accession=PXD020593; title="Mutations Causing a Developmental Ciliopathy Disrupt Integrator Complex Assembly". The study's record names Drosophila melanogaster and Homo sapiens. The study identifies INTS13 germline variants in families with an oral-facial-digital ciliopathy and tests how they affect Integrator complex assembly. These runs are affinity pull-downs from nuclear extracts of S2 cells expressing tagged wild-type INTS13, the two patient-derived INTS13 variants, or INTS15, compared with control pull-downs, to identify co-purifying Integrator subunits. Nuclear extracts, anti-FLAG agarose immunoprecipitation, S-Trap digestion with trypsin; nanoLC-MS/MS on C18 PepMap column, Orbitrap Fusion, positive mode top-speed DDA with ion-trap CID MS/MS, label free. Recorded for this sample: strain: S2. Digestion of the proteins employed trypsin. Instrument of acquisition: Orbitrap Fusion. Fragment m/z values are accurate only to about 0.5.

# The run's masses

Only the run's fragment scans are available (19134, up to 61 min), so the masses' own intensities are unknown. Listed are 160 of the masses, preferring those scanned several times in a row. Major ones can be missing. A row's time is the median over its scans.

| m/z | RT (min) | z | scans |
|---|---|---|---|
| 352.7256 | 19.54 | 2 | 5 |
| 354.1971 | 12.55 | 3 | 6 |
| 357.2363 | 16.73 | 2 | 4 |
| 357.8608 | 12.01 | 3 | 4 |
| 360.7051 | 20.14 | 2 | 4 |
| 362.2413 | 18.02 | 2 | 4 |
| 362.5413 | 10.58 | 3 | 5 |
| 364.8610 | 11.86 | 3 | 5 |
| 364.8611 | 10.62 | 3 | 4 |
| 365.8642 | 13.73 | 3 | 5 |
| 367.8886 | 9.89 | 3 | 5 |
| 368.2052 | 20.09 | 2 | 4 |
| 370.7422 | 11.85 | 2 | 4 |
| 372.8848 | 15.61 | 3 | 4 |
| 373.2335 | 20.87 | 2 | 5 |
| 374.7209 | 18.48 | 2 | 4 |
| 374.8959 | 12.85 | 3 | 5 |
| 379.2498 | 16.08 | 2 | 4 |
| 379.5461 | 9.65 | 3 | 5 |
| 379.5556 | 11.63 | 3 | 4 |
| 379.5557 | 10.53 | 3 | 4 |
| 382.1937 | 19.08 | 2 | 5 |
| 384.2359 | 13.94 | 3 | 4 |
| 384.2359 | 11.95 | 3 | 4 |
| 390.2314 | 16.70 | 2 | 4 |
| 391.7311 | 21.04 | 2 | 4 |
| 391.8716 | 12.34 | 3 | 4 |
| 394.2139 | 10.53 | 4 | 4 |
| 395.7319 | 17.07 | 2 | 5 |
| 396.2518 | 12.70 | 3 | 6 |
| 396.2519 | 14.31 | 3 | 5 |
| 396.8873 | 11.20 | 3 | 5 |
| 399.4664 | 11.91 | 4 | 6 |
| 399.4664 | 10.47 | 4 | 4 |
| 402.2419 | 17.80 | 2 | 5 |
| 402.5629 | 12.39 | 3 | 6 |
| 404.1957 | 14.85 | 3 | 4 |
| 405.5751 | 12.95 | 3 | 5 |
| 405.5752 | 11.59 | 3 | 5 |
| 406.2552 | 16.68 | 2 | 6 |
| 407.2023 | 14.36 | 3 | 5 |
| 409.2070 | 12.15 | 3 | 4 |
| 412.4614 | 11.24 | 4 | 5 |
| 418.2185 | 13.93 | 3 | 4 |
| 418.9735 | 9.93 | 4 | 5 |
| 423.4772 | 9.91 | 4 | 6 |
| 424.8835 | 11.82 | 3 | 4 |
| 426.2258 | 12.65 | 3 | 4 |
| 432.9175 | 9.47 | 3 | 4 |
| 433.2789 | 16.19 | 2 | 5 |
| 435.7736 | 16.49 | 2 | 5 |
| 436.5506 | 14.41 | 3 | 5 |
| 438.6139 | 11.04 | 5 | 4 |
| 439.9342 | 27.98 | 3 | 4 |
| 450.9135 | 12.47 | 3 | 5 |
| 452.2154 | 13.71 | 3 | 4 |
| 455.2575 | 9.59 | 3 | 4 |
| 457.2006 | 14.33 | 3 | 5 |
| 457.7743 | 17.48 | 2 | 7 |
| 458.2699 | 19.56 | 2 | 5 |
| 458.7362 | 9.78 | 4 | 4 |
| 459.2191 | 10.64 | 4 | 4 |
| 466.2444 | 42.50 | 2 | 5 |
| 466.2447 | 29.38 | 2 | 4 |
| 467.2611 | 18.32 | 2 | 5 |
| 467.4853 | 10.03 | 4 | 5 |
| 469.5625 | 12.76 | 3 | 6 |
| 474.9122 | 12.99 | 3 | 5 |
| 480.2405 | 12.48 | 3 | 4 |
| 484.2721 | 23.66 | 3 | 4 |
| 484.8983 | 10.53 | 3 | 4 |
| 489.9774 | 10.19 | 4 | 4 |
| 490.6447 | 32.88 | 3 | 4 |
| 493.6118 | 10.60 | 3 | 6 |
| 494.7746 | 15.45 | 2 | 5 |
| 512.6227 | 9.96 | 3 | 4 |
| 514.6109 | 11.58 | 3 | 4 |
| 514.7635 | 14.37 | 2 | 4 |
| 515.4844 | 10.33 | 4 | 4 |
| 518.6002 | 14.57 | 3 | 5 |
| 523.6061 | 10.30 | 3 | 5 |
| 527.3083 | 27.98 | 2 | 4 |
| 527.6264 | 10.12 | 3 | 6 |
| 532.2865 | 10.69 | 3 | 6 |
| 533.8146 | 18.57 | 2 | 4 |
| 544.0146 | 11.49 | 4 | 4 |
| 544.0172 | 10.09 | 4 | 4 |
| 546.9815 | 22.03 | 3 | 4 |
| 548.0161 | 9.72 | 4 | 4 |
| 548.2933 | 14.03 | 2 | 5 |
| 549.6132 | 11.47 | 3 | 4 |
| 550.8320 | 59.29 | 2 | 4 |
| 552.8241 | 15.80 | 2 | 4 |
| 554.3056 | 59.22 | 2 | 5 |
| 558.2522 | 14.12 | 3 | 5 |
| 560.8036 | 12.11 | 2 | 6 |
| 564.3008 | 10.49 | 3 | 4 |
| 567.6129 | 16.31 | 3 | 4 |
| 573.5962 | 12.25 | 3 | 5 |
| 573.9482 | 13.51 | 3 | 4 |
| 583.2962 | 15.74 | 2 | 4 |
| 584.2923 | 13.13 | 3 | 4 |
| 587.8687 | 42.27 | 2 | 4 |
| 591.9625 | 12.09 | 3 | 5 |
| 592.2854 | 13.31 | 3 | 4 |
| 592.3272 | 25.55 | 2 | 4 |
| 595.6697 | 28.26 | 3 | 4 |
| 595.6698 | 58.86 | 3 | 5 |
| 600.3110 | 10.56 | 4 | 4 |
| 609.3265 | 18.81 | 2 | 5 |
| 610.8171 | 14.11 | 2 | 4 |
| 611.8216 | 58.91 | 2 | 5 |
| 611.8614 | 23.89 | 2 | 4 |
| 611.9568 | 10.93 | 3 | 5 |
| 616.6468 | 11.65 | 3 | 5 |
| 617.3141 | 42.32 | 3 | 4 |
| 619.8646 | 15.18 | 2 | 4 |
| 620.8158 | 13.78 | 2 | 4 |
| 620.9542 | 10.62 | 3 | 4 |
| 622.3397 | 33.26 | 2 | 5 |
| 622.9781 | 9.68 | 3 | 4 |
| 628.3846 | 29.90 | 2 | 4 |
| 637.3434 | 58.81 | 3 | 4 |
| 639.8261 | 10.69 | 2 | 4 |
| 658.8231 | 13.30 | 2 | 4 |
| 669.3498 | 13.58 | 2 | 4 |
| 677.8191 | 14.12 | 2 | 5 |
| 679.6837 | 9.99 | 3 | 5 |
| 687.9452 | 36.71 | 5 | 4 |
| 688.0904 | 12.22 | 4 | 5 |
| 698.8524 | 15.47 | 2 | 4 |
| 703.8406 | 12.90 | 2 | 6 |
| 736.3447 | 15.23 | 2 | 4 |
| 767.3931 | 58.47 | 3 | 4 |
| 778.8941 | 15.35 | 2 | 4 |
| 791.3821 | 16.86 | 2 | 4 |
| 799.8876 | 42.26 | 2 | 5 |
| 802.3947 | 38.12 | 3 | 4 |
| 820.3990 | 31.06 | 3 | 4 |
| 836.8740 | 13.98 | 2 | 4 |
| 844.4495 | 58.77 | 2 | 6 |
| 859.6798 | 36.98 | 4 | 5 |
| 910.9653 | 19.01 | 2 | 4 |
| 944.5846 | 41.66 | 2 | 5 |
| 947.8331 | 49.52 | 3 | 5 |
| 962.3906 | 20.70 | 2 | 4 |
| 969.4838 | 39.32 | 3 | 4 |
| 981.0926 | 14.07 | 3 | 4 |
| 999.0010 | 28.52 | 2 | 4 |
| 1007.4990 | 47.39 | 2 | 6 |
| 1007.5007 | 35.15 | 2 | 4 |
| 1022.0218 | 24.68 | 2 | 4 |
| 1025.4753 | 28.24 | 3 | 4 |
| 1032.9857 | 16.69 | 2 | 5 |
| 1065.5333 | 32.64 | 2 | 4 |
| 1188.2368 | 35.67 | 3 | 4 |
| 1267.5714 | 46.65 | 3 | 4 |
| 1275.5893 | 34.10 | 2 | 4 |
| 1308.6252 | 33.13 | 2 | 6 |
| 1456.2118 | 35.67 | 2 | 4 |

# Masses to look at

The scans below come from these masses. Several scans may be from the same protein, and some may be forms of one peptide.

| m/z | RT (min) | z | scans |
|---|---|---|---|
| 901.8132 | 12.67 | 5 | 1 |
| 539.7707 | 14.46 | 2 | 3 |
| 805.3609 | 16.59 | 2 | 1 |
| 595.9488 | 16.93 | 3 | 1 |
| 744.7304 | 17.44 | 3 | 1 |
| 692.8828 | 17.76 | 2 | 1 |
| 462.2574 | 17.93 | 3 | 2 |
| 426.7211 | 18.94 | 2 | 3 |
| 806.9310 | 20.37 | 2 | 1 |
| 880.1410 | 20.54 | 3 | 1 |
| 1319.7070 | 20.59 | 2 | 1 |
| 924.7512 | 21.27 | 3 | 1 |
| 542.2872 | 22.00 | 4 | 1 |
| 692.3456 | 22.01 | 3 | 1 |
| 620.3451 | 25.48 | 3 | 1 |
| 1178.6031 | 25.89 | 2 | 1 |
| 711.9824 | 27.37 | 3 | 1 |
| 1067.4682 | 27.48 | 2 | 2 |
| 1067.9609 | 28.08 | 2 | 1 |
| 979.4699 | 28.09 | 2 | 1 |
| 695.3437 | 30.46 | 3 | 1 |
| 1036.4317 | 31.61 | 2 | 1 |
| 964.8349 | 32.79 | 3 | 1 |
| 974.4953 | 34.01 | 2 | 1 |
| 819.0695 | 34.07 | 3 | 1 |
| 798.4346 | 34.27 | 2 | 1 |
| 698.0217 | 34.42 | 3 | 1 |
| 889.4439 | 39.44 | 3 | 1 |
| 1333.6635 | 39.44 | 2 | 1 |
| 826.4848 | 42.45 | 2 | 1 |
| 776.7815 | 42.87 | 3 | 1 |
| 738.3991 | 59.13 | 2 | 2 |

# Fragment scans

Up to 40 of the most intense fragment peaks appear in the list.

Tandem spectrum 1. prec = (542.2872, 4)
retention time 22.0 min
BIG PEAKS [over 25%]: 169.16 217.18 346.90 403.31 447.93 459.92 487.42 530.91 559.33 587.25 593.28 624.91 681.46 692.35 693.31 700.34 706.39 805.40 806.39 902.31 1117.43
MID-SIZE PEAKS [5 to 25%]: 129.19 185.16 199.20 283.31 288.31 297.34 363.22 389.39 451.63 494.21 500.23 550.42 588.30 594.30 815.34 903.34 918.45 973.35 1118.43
Possible identities:
#1 KDHLVVILMGSASDISHSEK (prob. 0.99)
Fragment annotation:
559.33  y(11)++
624.91  y(12)++
692.35  b(6)+
805.40  b(7)+
902.31  y(8)+
459.92  b(8)++
346.90  b(6)++
593.28  b(5)+
587.25  y(5)+
403.31  b(7)++
1117.43  y(11)+
681.46  y(13)++
693.31  b(6)+ M+1
806.39  b(7)+ M+1
487.42  y(9)++
530.91  y(10)++
700.34  y(6)+
815.34  y(7)+
550.42  y(11)-H2O++ or b(16)-H2O+++
903.34  y(8)+ M+1
363.22  y(3)+
494.21  b(4)+
918.45  b(8)+
973.35  y(9)+
1118.43  y(11)+ M+1
588.30  y(5)+ M+1
297.34  b(5)++
451.63  y(8)++ or b(13)+++
500.23  y(4)+
594.30  b(5)+ M+1

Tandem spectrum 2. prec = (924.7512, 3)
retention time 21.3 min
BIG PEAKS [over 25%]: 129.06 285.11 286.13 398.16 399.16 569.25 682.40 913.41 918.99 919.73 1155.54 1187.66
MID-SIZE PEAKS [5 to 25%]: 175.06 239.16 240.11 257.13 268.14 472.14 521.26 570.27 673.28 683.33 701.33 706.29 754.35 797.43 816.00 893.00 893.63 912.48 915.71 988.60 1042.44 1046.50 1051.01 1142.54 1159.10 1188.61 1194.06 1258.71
Possible identities:
#1 KQEATDRPDGGMDNDDDDDIPLLAR (prob. 0.99)
Fragment annotation:
285.11  y(5)++
129.06  b(2)++
569.25  y(5)+
918.99  precursor-H2O+++
682.40  y(6)+
1155.54  b(11)+
797.43  y(7)+
570.27  y(5)+ M+1
239.16  b(2)-H2O+
673.28  b(6)+
1142.54  y(10)+
701.33  b(13)++
1258.71  y(23)++
912.48  y(8)+
1194.06  y(22)++
816.00  b(15)++
521.26  b(9)++
175.06  y(1)+
257.13  b(2)+
683.33  y(6)+ M+1
988.60  b(18)++
472.14  y(4)+

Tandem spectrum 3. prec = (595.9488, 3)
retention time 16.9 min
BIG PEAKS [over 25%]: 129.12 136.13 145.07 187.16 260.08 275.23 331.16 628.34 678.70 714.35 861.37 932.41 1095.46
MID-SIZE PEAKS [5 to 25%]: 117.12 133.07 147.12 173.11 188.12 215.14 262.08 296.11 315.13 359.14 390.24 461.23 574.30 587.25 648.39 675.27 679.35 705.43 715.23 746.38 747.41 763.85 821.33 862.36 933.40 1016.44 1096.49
Possible identities:
#1 SGDVATC[Carbamidomethyl]YADATLADKK (prob. 0.99)
Fragment annotation:
260.08  b(3)+
714.35  y(13)++
932.41  y(9)+
145.07  b(2)+
628.34  y(11)++
129.12  y(1)-H2O+
678.70  y(12)++
1095.46  y(10)+
275.23  y(2)+
136.13  Y immonium
861.37  y(8)+
331.16  a(4)+
675.27  y(6)+
746.38  y(7)+
705.43  y(13)-H2O++
763.85  y(14)++
821.33  y(15)++
117.12  a(2)+
461.23  y(4)+
1096.49  y(10)+ M+1
147.12  y(1)+
359.14  b(4)+
933.40  y(9)+ M+1
574.30  y(5)+
862.36  y(8)+ M+1
390.24  y(3)+

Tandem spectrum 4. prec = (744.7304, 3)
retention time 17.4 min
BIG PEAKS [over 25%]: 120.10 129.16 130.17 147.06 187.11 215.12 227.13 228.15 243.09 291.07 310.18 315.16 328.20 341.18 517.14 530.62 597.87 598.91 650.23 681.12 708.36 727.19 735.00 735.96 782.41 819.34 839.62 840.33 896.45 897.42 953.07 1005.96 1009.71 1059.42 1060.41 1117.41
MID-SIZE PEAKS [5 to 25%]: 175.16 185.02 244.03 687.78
Possible identities:
#1 ITLLIDNSGDVNSRPNHAPAK (prob. 0.90)
Fragment annotation:
896.45  y(17)++
953.07  y(18)++
310.18  b(3)-H2O+
315.16  y(3)+
840.33  y(16)++
187.11  a(2)+
129.16  y(1)-H2O+
215.12  b(2)+
1009.71  y(19)++
328.20  b(3)+
147.06  y(1)+
782.41  y(15)++

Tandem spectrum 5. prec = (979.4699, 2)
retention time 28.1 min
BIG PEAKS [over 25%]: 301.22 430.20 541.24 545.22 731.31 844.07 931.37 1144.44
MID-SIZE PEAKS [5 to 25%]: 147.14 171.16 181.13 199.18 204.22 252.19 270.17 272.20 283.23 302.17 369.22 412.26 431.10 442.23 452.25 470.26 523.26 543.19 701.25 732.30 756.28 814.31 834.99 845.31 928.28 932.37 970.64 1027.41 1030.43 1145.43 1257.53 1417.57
Possible identities:
#1 VGDPTAC[Carbamidomethyl]INVSIWDEPGK (prob. 0.99)
Fragment annotation:
301.22  y(3)+
844.07  y(15)++
931.37  y(8)+
731.31  y(6)+
1144.44  y(10)+
430.20  y(4)+
541.24  b(6)+
545.22  y(5)+
412.26  y(4)-H2O+
701.25  b(7)+
932.37  y(8)+ M+1
1145.43  y(10)+ M+1
1030.43  y(9)+
272.20  b(3)+
814.31  b(8)+
452.25  b(5)-H2O+
1257.53  y(11)+
732.30  y(6)+ M+1
470.26  b(5)+
1027.41  b(10)+
442.23  a(5)+
523.26  b(6)-H2O+
1417.57  y(12)+
928.28  b(9)+
283.23  y(3)-H2O+
204.22  y(2)+
431.10  y(4)+ M+1
970.64  precursor-H2O++
369.22  b(4)+
834.99  y(15)-H2O++
147.14  y(1)+

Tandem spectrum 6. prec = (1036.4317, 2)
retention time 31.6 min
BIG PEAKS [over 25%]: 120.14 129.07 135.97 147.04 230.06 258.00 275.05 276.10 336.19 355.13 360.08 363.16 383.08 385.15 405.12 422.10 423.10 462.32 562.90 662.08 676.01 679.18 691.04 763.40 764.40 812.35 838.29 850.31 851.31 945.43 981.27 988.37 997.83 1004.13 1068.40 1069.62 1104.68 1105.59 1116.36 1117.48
Possible identities:
#1 C[Carbamidomethyl]NFQEMFNYFQAESEK (prob. 0.99)
Fragment annotation:
275.05  b(2)+
129.07  y(1)-H2O+
422.10  b(3)+
120.14  F immonium
258.00  b(2)-NH3+
147.04  y(1)+
135.97  Y immonium
363.16  y(3)+
838.29  y(7)+
679.18  b(5)+

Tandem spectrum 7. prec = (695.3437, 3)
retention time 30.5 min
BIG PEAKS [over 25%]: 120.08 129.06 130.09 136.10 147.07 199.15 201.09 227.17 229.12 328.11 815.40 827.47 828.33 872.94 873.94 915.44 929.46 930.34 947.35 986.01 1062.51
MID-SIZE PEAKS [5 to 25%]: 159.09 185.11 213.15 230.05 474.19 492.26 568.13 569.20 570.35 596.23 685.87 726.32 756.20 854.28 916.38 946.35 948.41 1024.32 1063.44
Possible identities:
#1 ILLDC[Carbamidomethyl]GWDEKFDANFIK (prob. 0.90)
Fragment annotation:
929.46  y(15)++
199.15  a(2)+
872.94  y(14)++
227.17  b(2)+
120.08  F immonium
815.40  y(13)++
129.06  y(1)-H2O+
147.07  y(1)+
986.01  y(16)++
159.09  W immonium
854.28  y(7)+
492.26  y(8)++
726.32  y(12)-H2O++

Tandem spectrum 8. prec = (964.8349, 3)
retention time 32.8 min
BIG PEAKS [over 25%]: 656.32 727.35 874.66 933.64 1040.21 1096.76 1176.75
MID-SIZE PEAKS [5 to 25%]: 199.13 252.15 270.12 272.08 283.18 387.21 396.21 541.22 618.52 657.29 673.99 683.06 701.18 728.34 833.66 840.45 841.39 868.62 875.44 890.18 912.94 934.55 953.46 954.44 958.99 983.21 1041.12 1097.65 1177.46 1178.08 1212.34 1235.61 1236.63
Compared with scan 5, this peptide measures about 934.56 Da heavier. The peaks in common include that scan's b(3)+, b(6)+ and b(7)+. Shifted by that mass: that scan's y(3)+ to 1235.61 (y(12)+ here).
Possible identities:
#1 VGDPTAC[Carbamidomethyl]INVSIWDEPGKLIAPGDIVR (prob. 0.99)
Fragment annotation:
874.66  y(24)+++
1040.21  y(19)++
933.64  y(17)++
1176.75  y(21)++
1096.76  y(20)++
656.32  y(6)+
727.35  y(7)+
618.52  y(12)++
833.66  y(15)++
541.22  b(6)+
1212.34  y(22)++
840.45  y(8)+
983.21  y(18)++
953.46  y(9)+
657.29  y(6)+ M+1
272.08  b(3)+
387.21  y(3)+
1235.61  y(12)+
673.99  y(13)-H2O++
958.99  precursor-H2O+++
683.06  y(13)++
728.34  y(7)+ M+1
912.94  y(25)+++
841.39  y(8)+ M+1
890.18  y(16)++
954.44  y(9)+ M+1
701.18  b(7)+
252.15  y(4)++
1236.63  y(12)+ M+1

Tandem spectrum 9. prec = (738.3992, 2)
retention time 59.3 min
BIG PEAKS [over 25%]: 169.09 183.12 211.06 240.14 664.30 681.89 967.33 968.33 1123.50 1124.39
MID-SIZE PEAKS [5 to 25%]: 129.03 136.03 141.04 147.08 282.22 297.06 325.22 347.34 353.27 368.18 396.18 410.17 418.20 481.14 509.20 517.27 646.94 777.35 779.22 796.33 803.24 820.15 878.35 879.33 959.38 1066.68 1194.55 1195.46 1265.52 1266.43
Possible identities:
#1 LPAAGVGDMFVATVK (prob. 0.99)
Fragment annotation:
681.89  y(14)++
967.33  y(9)+
1123.50  y(11)+
211.06  b(2)+
968.33  y(9)+ M+1
664.30  y(6)+
183.12  a(2)+
1194.55  y(12)+
147.08  y(1)+
347.34  y(3)+
282.22  b(3)+
1265.52  y(13)+
325.22  a(4)+
1195.46  y(12)+ M+1
517.27  y(5)+
777.35  y(7)-H2O+
1266.43  y(13)+ M+1
509.20  b(6)+
418.20  y(4)+
959.38  b(10)+
353.27  b(4)+
410.17  b(5)+
129.03  y(1)-H2O+

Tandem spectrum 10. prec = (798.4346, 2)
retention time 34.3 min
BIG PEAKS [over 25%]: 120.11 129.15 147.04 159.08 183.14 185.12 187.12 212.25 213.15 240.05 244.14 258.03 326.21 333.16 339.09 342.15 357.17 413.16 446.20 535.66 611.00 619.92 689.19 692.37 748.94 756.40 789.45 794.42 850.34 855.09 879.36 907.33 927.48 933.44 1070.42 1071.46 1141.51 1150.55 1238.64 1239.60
Possible identities:
#1 VLELAHMLDQLWK (prob. 0.99)
Fragment annotation:
159.08  W immonium
535.66  y(8)++
213.15  b(2)+
333.16  y(2)+
342.15  b(3)+
147.04  y(1)+
1141.51  y(9)+
185.12  a(2)+
933.44  y(7)+
1070.42  y(8)+
446.20  y(3)+
748.94  y(12)++
689.19  y(5)+
692.37  y(11)++
789.45  precursor-H2O++
1150.55  b(10)+
1071.46  y(8)+ M+1
907.33  b(8)+
794.42  b(7)+

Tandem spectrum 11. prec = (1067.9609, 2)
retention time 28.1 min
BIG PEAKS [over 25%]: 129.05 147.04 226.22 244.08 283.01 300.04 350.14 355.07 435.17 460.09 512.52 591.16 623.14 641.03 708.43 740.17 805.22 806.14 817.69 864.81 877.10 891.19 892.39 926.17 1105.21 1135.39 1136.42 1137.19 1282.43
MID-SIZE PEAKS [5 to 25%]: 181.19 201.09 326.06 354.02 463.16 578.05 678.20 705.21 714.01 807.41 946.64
Possible identities:
#1 IGEYC[Carbamidomethyl]MVFNESVN[Deamidated]MSEPK (prob. 0.55)
#2 IGEYC[Carbamidomethyl]MVFN[Deamidated]ESVNMSEPK (prob. 0.30)
Fragment annotation, taking the likeliest candidate:
244.08  y(2)+
300.04  b(3)+
805.22  y(7)+
1135.39  y(10)+
355.07  y(3)-H2O+
892.39  y(8)+
435.17  a(4)+
591.16  y(5)+
460.09  y(4)+
147.04  y(1)+
1282.43  y(11)+
283.01  b(3)-NH3+
806.14  y(7)+ M+1
129.05  y(1)-H2O+
623.14  b(5)+
463.16  b(4)+

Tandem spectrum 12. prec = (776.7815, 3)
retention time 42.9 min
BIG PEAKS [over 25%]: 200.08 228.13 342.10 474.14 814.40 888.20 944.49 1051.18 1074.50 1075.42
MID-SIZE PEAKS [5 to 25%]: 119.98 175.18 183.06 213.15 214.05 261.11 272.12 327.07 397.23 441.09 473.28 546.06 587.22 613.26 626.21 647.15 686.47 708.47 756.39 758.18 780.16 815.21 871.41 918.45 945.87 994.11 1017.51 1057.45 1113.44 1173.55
Possible identities:
#1 NINVIFIVLEVGVATVTKENR (prob. 0.99)
Fragment annotation:
1051.18  y(19)++
200.08  a(2)+
342.10  b(3)+
888.20  y(16)++
1074.50  y(10)+
228.13  b(2)+
944.49  y(17)++
1075.42  y(10)+ M+1
814.40  b(7)+ or y(15)++
918.45  y(8)+
1173.55  y(11)+
758.18  y(14)++
441.09  b(4)+
587.22  y(11)++
1017.51  y(9)+
119.98  F immonium
175.18  y(1)+
708.47  y(13)++
1057.45  y(10)-NH3+
994.11  y(18)++
272.12  y(2)-NH3+

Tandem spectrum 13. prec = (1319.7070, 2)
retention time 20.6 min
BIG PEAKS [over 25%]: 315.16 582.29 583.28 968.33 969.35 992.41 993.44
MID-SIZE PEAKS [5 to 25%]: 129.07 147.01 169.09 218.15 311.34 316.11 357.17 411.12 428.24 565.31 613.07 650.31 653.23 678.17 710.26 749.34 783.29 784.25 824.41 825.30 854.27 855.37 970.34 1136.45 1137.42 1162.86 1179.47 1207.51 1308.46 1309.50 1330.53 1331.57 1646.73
Possible identities:
#1 RAEQQAVANPAATPAGLPAGGGAPGLPAK (prob. 0.99)
Fragment annotation:
315.16  y(3)+
582.29  y(6)+
992.41  y(12)+
968.33  b(9)+
583.28  y(6)+ M+1
969.35  b(9)+ M+1
993.44  y(12)+ M+1
783.29  b(7)+
854.27  b(8)+
147.01  y(1)+
1207.51  b(12)+
1136.45  b(11)+
411.12  y(4)-NH3+
1308.46  b(13)+
357.17  b(3)+
1162.86  b(26)++ or y(14)+
824.41  y(10)+
218.15  y(2)+
1309.50  b(13)+ M+1
1330.53  y(16)+
710.26  y(8)+
784.25  b(7)+ M+1
428.24  y(4)+
653.23  y(7)+
855.37  b(8)+ M+1
1137.42  b(11)+ M+1
565.31  y(6)-NH3+
749.34  y(9)-H2O+
613.07  b(5)+
1646.73  b(17)+
1179.47  a(12)+
1331.57  y(16)+ M+1

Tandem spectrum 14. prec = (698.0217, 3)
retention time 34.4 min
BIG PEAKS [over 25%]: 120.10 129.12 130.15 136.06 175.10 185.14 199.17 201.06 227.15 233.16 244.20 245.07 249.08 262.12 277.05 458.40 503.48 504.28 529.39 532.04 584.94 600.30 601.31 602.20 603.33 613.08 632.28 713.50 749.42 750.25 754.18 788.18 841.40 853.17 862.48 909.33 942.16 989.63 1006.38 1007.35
Possible identities:
#1 DTSPSSGSAVSSSKVLDKPSR (prob. 0.90)
Fragment annotation:
262.12  y(2)+
175.10  y(1)+
532.04  b(12)++
244.20  y(4)++ or y(2)-H2O+
632.28  b(7)+

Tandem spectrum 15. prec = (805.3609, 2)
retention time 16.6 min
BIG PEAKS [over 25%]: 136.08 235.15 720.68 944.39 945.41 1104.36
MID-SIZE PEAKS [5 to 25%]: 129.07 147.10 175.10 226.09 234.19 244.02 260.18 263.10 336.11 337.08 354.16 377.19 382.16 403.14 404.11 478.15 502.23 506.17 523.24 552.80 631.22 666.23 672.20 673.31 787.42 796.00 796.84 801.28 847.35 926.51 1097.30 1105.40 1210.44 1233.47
Possible identities:
#1 YVNEC[Carbamidomethyl]PTDEVVER (prob. 0.99)
Fragment annotation:
944.39  y(8)+
235.15  a(2)+
945.41  y(8)+ M+1
1104.36  y(9)+
506.17  b(4)+
631.22  y(5)+
263.10  b(2)+
552.80  y(9)++
377.19  b(3)+
1105.40  y(9)+ M+1
175.10  y(1)+
847.35  y(7)+
666.23  b(5)+
403.14  y(3)+
478.15  a(4)+
502.23  y(4)+
926.51  y(8)-H2O+
1233.47  y(10)+

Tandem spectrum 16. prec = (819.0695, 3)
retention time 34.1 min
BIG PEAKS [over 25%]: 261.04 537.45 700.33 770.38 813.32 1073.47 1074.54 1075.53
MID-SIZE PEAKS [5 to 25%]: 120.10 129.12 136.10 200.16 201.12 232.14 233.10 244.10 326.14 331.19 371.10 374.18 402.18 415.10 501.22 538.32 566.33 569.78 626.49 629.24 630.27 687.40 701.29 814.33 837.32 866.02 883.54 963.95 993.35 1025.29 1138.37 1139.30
Possible identities:
#1 IGEDPN[Deamidated]GEPNNLMPYIAQVAVGR (prob. 0.70)
#2 IGEDPNGEPNN[Deamidated]LMPYIAQVAVGR (prob. 0.10)
Fragment annotation, taking the likeliest candidate:
1073.47  y(10)+
700.33  y(7)+
537.45  y(10)++
1138.37  b(11)+
626.49  b(12)++
569.78  b(11)++
701.29  y(7)+ M+1
415.10  b(4)+
501.22  y(5)+
402.18  y(4)+
1139.30  b(11)+ M+1
136.10  Y immonium
331.19  y(3)+
232.14  y(2)+
629.24  y(6)+

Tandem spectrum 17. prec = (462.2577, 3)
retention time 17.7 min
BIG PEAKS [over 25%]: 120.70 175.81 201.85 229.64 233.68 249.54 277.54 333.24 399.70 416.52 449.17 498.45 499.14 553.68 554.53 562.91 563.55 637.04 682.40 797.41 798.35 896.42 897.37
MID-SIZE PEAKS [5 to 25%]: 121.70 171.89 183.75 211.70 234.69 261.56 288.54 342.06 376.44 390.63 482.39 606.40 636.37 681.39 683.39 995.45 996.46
Possible identities:
#1 LFEVVDEHKLR (prob. 0.99)
Fragment annotation:
449.17  y(7)++
797.41  y(6)+
896.42  y(7)+
399.70  y(6)++
682.40  y(5)+
798.35  y(6)+ M+1
897.37  y(7)+ M+1
498.45  y(8)++
562.91  y(9)++
416.52  y(3)+ or b(7)++
342.06  y(5)++
995.45  y(8)+
683.39  y(5)+ M+1
636.37  y(10)++
996.46  y(8)+ M+1

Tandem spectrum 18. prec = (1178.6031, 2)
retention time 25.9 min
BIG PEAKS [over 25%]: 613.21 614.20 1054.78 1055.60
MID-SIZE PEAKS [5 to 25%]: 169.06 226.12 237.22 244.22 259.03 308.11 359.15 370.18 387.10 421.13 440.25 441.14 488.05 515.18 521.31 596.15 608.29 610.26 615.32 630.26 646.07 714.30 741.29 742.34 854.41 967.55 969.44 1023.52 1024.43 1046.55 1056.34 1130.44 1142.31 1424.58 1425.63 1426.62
Possible identities:
#1 SNGLGPVVSGSTNYPVINC[Carbamidomethyl]PPVK (prob. 0.60)
Fragment annotation:
440.25  y(4)+
1023.52  y(9)+
1056.34  b(12)+
259.03  b(3)+
714.30  y(6)+
441.14  y(4)+ M+1
608.29  b(7)-NH3+

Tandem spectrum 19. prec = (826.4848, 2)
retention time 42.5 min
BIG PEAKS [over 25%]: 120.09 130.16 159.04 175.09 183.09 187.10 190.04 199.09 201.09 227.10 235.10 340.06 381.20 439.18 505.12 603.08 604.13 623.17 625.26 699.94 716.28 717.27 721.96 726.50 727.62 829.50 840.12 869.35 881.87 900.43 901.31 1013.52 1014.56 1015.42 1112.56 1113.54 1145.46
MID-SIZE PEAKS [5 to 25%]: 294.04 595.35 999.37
Possible identities:
#1 LSPELVLAILGELER (prob. 0.99)
Fragment annotation:
900.43  y(8)+
1013.52  y(9)+
901.31  y(8)+ M+1
716.28  y(6)+
201.09  b(2)+
829.50  y(7)+
183.09  b(2)-H2O+
717.27  y(6)+ M+1
175.09  y(1)+
726.50  y(13)++
1112.56  y(10)+

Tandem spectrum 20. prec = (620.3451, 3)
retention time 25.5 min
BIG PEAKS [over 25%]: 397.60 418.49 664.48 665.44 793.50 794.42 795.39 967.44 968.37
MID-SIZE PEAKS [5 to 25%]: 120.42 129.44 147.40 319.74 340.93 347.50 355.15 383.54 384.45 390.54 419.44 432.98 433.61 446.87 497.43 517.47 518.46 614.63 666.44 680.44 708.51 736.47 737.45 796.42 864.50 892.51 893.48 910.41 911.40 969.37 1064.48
Compared with scan 9, this peptide measures about 383.23 Da heavier. The peaks in common include that scan's y(3)+, y(4)+, y(5)+, y(6)+ and y(9)+. Shifted by that mass: that scan's b(4)+ to 736.47 (b(7)+ here), b(5)+ to 793.50 (b(8)+ here).
Possible identities:
#1 LNRLPAAGVGDMFVATVK (prob. 0.99)
Fragment annotation:
793.50  b(8)+
967.44  y(9)+
794.42  b(8)+ M+1
968.37  y(9)+ M+1
664.48  y(6)+
397.60  b(8)++
418.49  y(4)+
517.47  y(5)+
736.47  b(7)+
347.50  y(3)+
910.41  y(8)+
497.43  b(4)+
384.45  b(3)+
1064.48  b(11)+
892.51  b(9)+ or y(8)-H2O+
737.45  b(7)+ M+1
911.40  y(8)+ M+1
708.51  a(7)+
419.44  y(4)+ M+1
614.63  precursor-H2O+++
518.46  y(5)+ M+1
446.87  b(9)++

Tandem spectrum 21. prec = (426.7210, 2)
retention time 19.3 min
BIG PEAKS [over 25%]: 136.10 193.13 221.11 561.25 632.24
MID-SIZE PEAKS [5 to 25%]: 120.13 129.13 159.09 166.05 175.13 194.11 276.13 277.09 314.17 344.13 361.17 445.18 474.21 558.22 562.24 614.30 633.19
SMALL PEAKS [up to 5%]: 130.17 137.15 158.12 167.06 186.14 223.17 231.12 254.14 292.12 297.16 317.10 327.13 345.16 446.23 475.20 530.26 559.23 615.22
Possible identities:
#1 GYASIWR (prob. 0.99)
Fragment annotation:
193.13  a(2)+
632.24  y(5)+
136.10  Y immonium
561.25  y(4)+
221.11  b(2)+
633.19  y(5)+ M+1
175.13  y(1)+
344.13  y(2)-NH3+
361.17  y(2)+
562.24  y(4)+ M+1
474.21  y(3)+
159.09  W immonium
614.30  y(5)-H2O+
292.12  b(3)+
475.20  y(3)+ M+1
158.12  y(1)-NH3+

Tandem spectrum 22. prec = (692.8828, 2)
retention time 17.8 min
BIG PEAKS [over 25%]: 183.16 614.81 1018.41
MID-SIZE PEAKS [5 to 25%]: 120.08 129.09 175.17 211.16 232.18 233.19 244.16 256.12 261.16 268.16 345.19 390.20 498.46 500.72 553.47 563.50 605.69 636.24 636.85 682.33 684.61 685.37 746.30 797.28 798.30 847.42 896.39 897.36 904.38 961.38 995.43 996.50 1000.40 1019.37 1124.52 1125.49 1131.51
The same neutral mass as scan 17, at another charge and at about the same time. Shared peaks include scan 17's y(5)+, y(6)+, y(7)+, y(8)+, y(8)++ and y(10)++.
Possible identities:
#1 LFEVVDEHKLR (prob. 0.99)
Fragment annotation:
233.19  a(2)+
896.39  y(7)+
797.28  y(6)+
684.61  precursor-NH3++
261.16  b(2)+
390.20  b(3)+
897.36  y(7)+ M+1
1124.52  y(9)+
120.08  F immonium
175.17  y(1)+
682.33  y(5)+
798.30  y(6)+ M+1
498.46  y(8)++
1125.49  y(9)+ M+1
995.43  y(8)+
553.47  y(4)+
244.16  b(2)-NH3+
636.24  y(10)++

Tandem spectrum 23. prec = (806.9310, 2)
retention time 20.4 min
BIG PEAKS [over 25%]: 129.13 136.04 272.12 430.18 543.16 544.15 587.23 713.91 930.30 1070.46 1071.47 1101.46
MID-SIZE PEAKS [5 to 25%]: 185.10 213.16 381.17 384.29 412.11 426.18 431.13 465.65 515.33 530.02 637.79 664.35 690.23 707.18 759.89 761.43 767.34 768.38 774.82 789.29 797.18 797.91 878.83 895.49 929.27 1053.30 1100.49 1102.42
Possible identities:
#1 GEKDIPGLTDTTIPR (prob. 0.90)
Fragment annotation:
1070.46  y(10)+
543.16  b(5)+
1071.47  y(10)+ M+1
272.12  y(2)+
713.91  y(13)++
430.18  b(4)+
587.23  y(5)+
797.91  precursor-H2O++
412.11  b(4)-H2O+

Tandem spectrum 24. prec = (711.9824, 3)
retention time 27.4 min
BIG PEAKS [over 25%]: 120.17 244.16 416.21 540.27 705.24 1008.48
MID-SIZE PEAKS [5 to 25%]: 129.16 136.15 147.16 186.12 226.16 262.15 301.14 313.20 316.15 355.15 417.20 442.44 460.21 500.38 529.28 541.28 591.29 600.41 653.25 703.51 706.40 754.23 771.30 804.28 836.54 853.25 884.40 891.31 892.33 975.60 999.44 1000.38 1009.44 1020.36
Possible identities:
#1 IGEYC[Carbamidomethyl]MVFNESVNMSEPK (prob. 0.99)
Fragment annotation:
244.16  y(2)+
120.17  F immonium
705.24  y(6)+
891.31  y(8)+
147.16  y(1)+
706.40  y(6)+ M+1
836.54  y(14)++
460.21  y(4)+
853.25  b(7)+
804.28  y(7)+
591.29  y(5)+
226.16  y(2)-H2O+
892.33  y(8)+ M+1
754.23  b(6)+
355.15  y(3)-H2O+
1020.36  y(9)+
136.15  Y immonium

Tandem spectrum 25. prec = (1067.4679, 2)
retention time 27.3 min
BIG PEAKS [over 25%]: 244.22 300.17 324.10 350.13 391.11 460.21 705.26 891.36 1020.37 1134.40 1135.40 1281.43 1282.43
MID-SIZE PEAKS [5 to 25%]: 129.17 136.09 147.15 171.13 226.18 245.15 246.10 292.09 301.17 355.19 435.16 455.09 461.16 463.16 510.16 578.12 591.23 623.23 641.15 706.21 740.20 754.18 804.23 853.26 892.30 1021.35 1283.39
The same neutral mass as scan 24, at another charge and at about the same time. The peaks in common include that scan's y(1)+, y(2)+, y(4)+, y(5)+, y(6)+, y(7)+, y(8)+ and y(9)+.
Possible identities:
#1 IGEYC[Carbamidomethyl]MVFNESVNMSEPK (prob. 0.99)
Fragment annotation:
244.22  y(2)+
300.17  b(3)+
1134.40  y(10)+
891.36  y(8)+
705.26  y(6)+
460.21  y(4)+
1281.43  y(11)+
1282.43  y(11)+ M+1
1135.40  y(10)+ M+1
1020.37  y(9)+
435.16  a(4)+
171.13  b(2)+
591.23  y(5)+
355.19  y(3)-H2O+
892.30  y(8)+ M+1
463.16  b(4)+
641.15  y(11)++
1021.35  y(9)+ M+1
706.21  y(6)+ M+1
136.09  Y immonium
853.26  b(7)+
754.18  b(6)+
623.23  b(5)+
226.18  y(2)-H2O+
804.23  y(7)+
147.15  y(1)+
461.16  y(4)+ M+1

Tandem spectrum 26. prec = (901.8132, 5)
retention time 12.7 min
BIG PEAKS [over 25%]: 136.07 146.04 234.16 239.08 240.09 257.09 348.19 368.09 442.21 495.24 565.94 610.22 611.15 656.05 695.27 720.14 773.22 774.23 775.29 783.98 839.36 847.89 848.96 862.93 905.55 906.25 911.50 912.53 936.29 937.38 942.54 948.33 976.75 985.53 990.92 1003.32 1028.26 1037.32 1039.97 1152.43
Possible identities:
#1 SPQEPQHHQLQQQQQQQQQHNQQQQQQNTYYDFNSK (prob. 0.99)
Fragment annotation:
948.33  b(23)+++
773.22  y(6)+
847.89  b(14)++
936.29  y(7)+
610.22  y(5)+
495.24  y(4)+
905.55  b(22)+++
1037.32  y(8)+
862.93  b(21)+++
442.21  b(4)+
783.98  b(13)++
990.92  b(24)+++
720.14  b(12)++
774.23  y(6)+ M+1
136.07  Y immonium
348.19  y(3)+
1039.97  b(17)++
656.05  b(11)++
234.16  y(2)+
611.15  y(5)+ M+1

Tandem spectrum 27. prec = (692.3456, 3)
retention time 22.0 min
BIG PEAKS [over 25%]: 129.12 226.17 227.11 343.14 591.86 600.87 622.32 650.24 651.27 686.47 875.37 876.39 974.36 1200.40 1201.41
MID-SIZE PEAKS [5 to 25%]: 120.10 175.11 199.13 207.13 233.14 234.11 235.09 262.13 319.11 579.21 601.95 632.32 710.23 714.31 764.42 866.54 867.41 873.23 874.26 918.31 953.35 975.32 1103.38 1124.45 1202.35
Possible identities:
#1 EGRPPLPKPETYMC[Carbamidomethyl]LMR (prob. 0.99)
Fragment annotation:
650.24  b(6)+
600.87  y(9)++
875.37  b(8)+
1200.40  y(9)+
651.27  b(6)+ M+1
974.36  y(7)+
622.32  a(6)+
1201.41  y(9)+ M+1
876.39  b(8)+ M+1
686.47  precursor-H2O+++
343.14  b(3)+
591.86  y(9)-H2O++
867.41  y(14)++
975.32  y(7)+ M+1
873.23  y(6)+
710.23  y(5)+
175.11  y(1)+
632.32  b(6)-H2O+
1103.38  y(8)+
579.21  y(4)+
874.26  y(6)+ M+1

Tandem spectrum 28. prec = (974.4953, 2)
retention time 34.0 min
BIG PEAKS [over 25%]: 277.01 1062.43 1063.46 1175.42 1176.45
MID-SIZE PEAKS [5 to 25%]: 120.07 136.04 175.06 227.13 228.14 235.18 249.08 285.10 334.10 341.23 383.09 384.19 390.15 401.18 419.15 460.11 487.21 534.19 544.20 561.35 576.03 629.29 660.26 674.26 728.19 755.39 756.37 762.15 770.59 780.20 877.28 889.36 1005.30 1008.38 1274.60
Possible identities:
#1 FELNGLVIGQDEVDIMR (prob. 0.99)
Fragment annotation:
1062.43  y(9)+
1175.42  y(10)+
277.01  b(2)+
1176.45  y(10)+ M+1
1063.46  y(9)+ M+1
1274.60  y(11)+
762.15  y(6)+
419.15  y(3)+
544.20  b(5)-NH3+
487.21  b(4)-NH3+
534.19  y(4)+
249.08  a(2)+
756.37  b(7)-NH3+
175.06  y(1)+
1005.30  y(8)+
877.28  y(7)+
390.15  b(3)+
674.26  b(6)+
755.39  b(7)-H2O+
401.18  y(3)-H2O+

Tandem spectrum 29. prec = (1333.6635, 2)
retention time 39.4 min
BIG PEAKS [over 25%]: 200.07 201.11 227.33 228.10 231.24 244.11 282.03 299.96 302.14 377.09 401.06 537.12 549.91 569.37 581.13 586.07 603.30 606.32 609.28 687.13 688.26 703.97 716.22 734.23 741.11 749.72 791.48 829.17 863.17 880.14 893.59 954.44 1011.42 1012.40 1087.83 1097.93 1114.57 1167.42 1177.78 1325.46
Possible identities:
#1 NIAETGFFAYNLGTGVGYSVLDMVK (prob. 0.90)
Fragment annotation:
228.10  b(2)+
1011.42  y(9)+
200.07  a(2)+
954.44  y(8)+
791.48  y(7)+
377.09  y(3)+
1325.46  y(13)+
1114.57  b(10)+
1167.42  y(11)+
586.07  b(6)+
880.14  b(8)+
716.22  b(7)-NH3+
282.03  b(3)-NH3+

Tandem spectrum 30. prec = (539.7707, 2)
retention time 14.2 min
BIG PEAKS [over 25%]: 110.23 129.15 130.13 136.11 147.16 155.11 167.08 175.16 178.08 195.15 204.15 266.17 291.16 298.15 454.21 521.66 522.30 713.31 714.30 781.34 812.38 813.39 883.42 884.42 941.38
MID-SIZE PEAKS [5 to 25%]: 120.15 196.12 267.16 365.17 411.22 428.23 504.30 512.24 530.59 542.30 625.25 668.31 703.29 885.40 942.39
Possible identities:
#1 HC[Carbamidomethyl]LTLYSGK (prob. 0.99)
Fragment annotation:
129.15  y(1)-H2O+
941.38  y(8)+
298.15  b(2)+
291.16  y(3)+
147.16  y(1)+
781.34  y(7)+
204.15  y(2)+
454.21  y(4)+
136.11  Y immonium
942.39  y(8)+ M+1
530.59  precursor-H2O++
411.22  b(3)+
625.25  b(5)+
668.31  y(6)+
512.24  b(4)+

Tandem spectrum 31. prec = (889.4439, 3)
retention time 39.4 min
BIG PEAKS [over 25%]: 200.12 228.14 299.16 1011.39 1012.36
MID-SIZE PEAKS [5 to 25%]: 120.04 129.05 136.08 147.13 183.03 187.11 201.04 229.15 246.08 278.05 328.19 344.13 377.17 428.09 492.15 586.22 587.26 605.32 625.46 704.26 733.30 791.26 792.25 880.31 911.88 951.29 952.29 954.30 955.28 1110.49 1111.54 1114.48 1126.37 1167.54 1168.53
Same neutral mass as scan 29, at another charge and at about the same time. Recurring here: scan 29's b(6)+, b(8)+, b(10)+, y(3)+, y(7)+, y(8)+, y(9)+ and y(11)+.
Possible identities:
#1 NIAETGFFAYNLGTGVGYSVLDMVK (prob. 0.99)
Fragment annotation:
200.12  a(2)+
1011.39  y(9)+
228.14  b(2)+
1012.36  y(9)+ M+1
299.16  b(3)+
605.32  y(5)+
791.26  y(7)+
136.08  Y immonium
954.30  y(8)+
1167.54  y(11)+
492.15  y(4)+
951.29  b(9)+
246.08  y(2)+
147.13  y(1)+
1168.53  y(11)+ M+1
792.25  y(7)+ M+1
880.31  b(8)+
120.04  F immonium
955.28  y(8)+ M+1
586.22  b(6)+
129.05  y(1)-H2O+
704.26  y(6)+
428.09  b(4)+
1110.49  y(10)+
1114.48  b(10)+
377.17  y(3)+
952.29  b(9)+ M+1
733.30  b(7)+

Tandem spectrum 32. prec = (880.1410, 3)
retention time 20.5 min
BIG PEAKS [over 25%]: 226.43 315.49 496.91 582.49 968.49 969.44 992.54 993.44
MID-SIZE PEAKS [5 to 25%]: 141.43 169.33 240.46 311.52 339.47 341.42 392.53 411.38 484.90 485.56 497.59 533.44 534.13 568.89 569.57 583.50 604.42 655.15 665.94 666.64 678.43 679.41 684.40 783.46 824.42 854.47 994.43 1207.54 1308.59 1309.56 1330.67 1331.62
Same neutral mass as scan 13, at another charge and at about the same time. Shared peaks include that scan's b(9)+, b(12)+, b(13)+, y(3)+, y(6)+, y(10)+, y(12)+ and y(16)+.
Possible identities:
#1 RAEQQAVANPAATPAGLPAGGGAPGLPAK (prob. 0.99)
Fragment annotation:
992.54  y(12)+
993.44  y(12)+ M+1
968.49  b(9)+
582.49  y(6)+
315.49  y(3)+
496.91  y(12)++
969.44  b(9)+ M+1
655.15  b(13)++
824.42  y(10)+
854.47  b(8)+
568.89  b(11)++
533.44  b(10)++
783.46  b(7)+
484.90  b(9)++
665.94  y(16)++
1330.67  y(16)+
583.50  y(6)+ M+1
1308.59  b(13)+
392.53  b(7)++
1331.62  y(16)+ M+1
604.42  b(12)++
684.40  b(6)+
1207.54  b(12)+
1309.56  b(13)+ M+1

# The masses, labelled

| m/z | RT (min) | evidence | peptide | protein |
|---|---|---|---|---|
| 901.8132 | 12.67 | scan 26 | SPQEPQHHQLQQQQQQQQQHNQQQQQQNTYYDFNSK | Uncharacterized protein, isoform C (Q9VWA0) |
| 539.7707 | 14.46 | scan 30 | HC[Carbamidomethyl]LTLYSGK | CG5181 |
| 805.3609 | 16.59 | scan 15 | YVNEC[Carbamidomethyl]PTDEVVER | sowah |
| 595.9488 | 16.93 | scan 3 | SGDVATC[Carbamidomethyl]YADATLADKK | Gale |
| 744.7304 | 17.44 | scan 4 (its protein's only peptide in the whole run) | ITLLIDNSGDVNSRPNHAPAK | tub (rests on one peptide) |
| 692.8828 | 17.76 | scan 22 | LFEVVDEHKLR | RpS6 |
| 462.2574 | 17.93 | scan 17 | LFEVVDEHKLR | RpS6 |
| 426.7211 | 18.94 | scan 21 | GYASIWR | CG5181 |
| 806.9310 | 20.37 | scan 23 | GEKDIPGLTDTTIPR | RpS6 |
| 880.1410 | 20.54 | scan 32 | RAEQQAVANPAATPAGLPAGGGAPGLPAK | CG5181 |
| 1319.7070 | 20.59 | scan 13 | RAEQQAVANPAATPAGLPAGGGAPGLPAK | CG5181 |
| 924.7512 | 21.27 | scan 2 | KQEATDRPDGGMDNDDDDDIPLLAR | Top1 |
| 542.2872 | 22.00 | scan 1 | KDHLVVILMGSASDISHSEK | Paics |
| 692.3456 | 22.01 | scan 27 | EGRPPLPKPETYMC[Carbamidomethyl]LMR | Srp14-RB |
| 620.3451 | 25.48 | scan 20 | LNRLPAAGVGDMFVATVK | RpL23 |
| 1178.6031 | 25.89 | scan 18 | SNGLGPVVSGSTNYPVINC[Carbamidomethyl]PPVK (uncertain) | Paics, if the peptide is right |
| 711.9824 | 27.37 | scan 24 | IGEYC[Carbamidomethyl]MVFNESVNMSEPK | CG5181 |
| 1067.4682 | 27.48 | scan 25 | IGEYC[Carbamidomethyl]MVFNESVNMSEPK | CG5181 |
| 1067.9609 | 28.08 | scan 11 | IGEYC[Carbamidomethyl]MVFNESVN[Deamidated]MSEPK (site uncertain) | CG5181 |
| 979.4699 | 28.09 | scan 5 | VGDPTAC[Carbamidomethyl]INVSIWDEPGK | CG5181 |
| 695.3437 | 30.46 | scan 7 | ILLDC[Carbamidomethyl]GWDEKFDANFIK | Cpsf100 |
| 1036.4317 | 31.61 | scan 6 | C[Carbamidomethyl]NFQEMFNYFQAESEK | Top1 |
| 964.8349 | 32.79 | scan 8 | VGDPTAC[Carbamidomethyl]INVSIWDEPGKLIAPGDIVR | CG5181 |
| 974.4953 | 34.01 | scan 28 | FELNGLVIGQDEVDIMR | Paics |
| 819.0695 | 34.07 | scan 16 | IGEDPN[Deamidated]GEPNNLMPYIAQVAVGR (uncertain) | Gale, if the peptide is right |
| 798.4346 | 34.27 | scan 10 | VLELAHMLDQLWK | Cpsf100 |
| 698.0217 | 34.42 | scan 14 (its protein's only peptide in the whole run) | DTSPSSGSAVSSSKVLDKPSR | PPHLN1 (rests on one peptide) |
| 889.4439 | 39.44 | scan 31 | NIAETGFFAYNLGTGVGYSVLDMVK | Gale |
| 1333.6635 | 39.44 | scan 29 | NIAETGFFAYNLGTGVGYSVLDMVK | Gale |
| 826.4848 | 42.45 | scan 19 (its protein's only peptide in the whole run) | LSPELVLAILGELER | Vps25 (rests on one peptide) |
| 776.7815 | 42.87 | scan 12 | NINVIFIVLEVGVATVTKENR | CG5181 |
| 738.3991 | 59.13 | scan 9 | LPAAGVGDMFVATVK | RpL23 |

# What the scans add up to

- Scans 1 and 28: 2 peptides of Bifunctional phosphoribosylaminoimidazole carboxylase/phosphoribosylaminoimidazole succinocarboxamide synthetase (Paics, Q9I7S8). These scans cover residues 155-171 and 267-286 of its 429 residues. Scan 18 may belong here too.
- Scans 2 and 6: 2 peptides of DNA topoisomerase 1 (Top1, P30189). These scans cover residues 338-362 and 523-538 of its 972 residues.
- Scans 3, 29 and 31: 2 peptides of UDP-glucose 4-epimerase (Gale, Q9W0P5). These scans cover residues 261-285 and 304-320 of its 350 residues. Scan 16 may belong here too.
- Scans 5, 8, 11, 12, 13, 21, 24, 25, 30 and 32: 7 peptides of SOSS complex subunit B homolog (CG5181, Q9VM17). These scans cover residues 18-38, 45-71, 75-90 and 97-143 of its 204 residues.
- Scans 7 and 10: 2 peptides of Probable cleavage and polyadenylation specificity factor subunit 2 (Cpsf100, Q9V3D6). These scans cover residues 30-46 and 243-255 of its 756 residues.
- Scans 9 and 20: 2 peptides of Large ribosomal subunit protein uL14 (RpL23, P48159). These scans cover residues 49-66 of its 140 residues.
- Scans 17, 22 and 23: 2 peptides of Small ribosomal subunit protein eS6 (RpS6, P29327). These scans cover residues 15-25 and 117-131 of its 248 residues.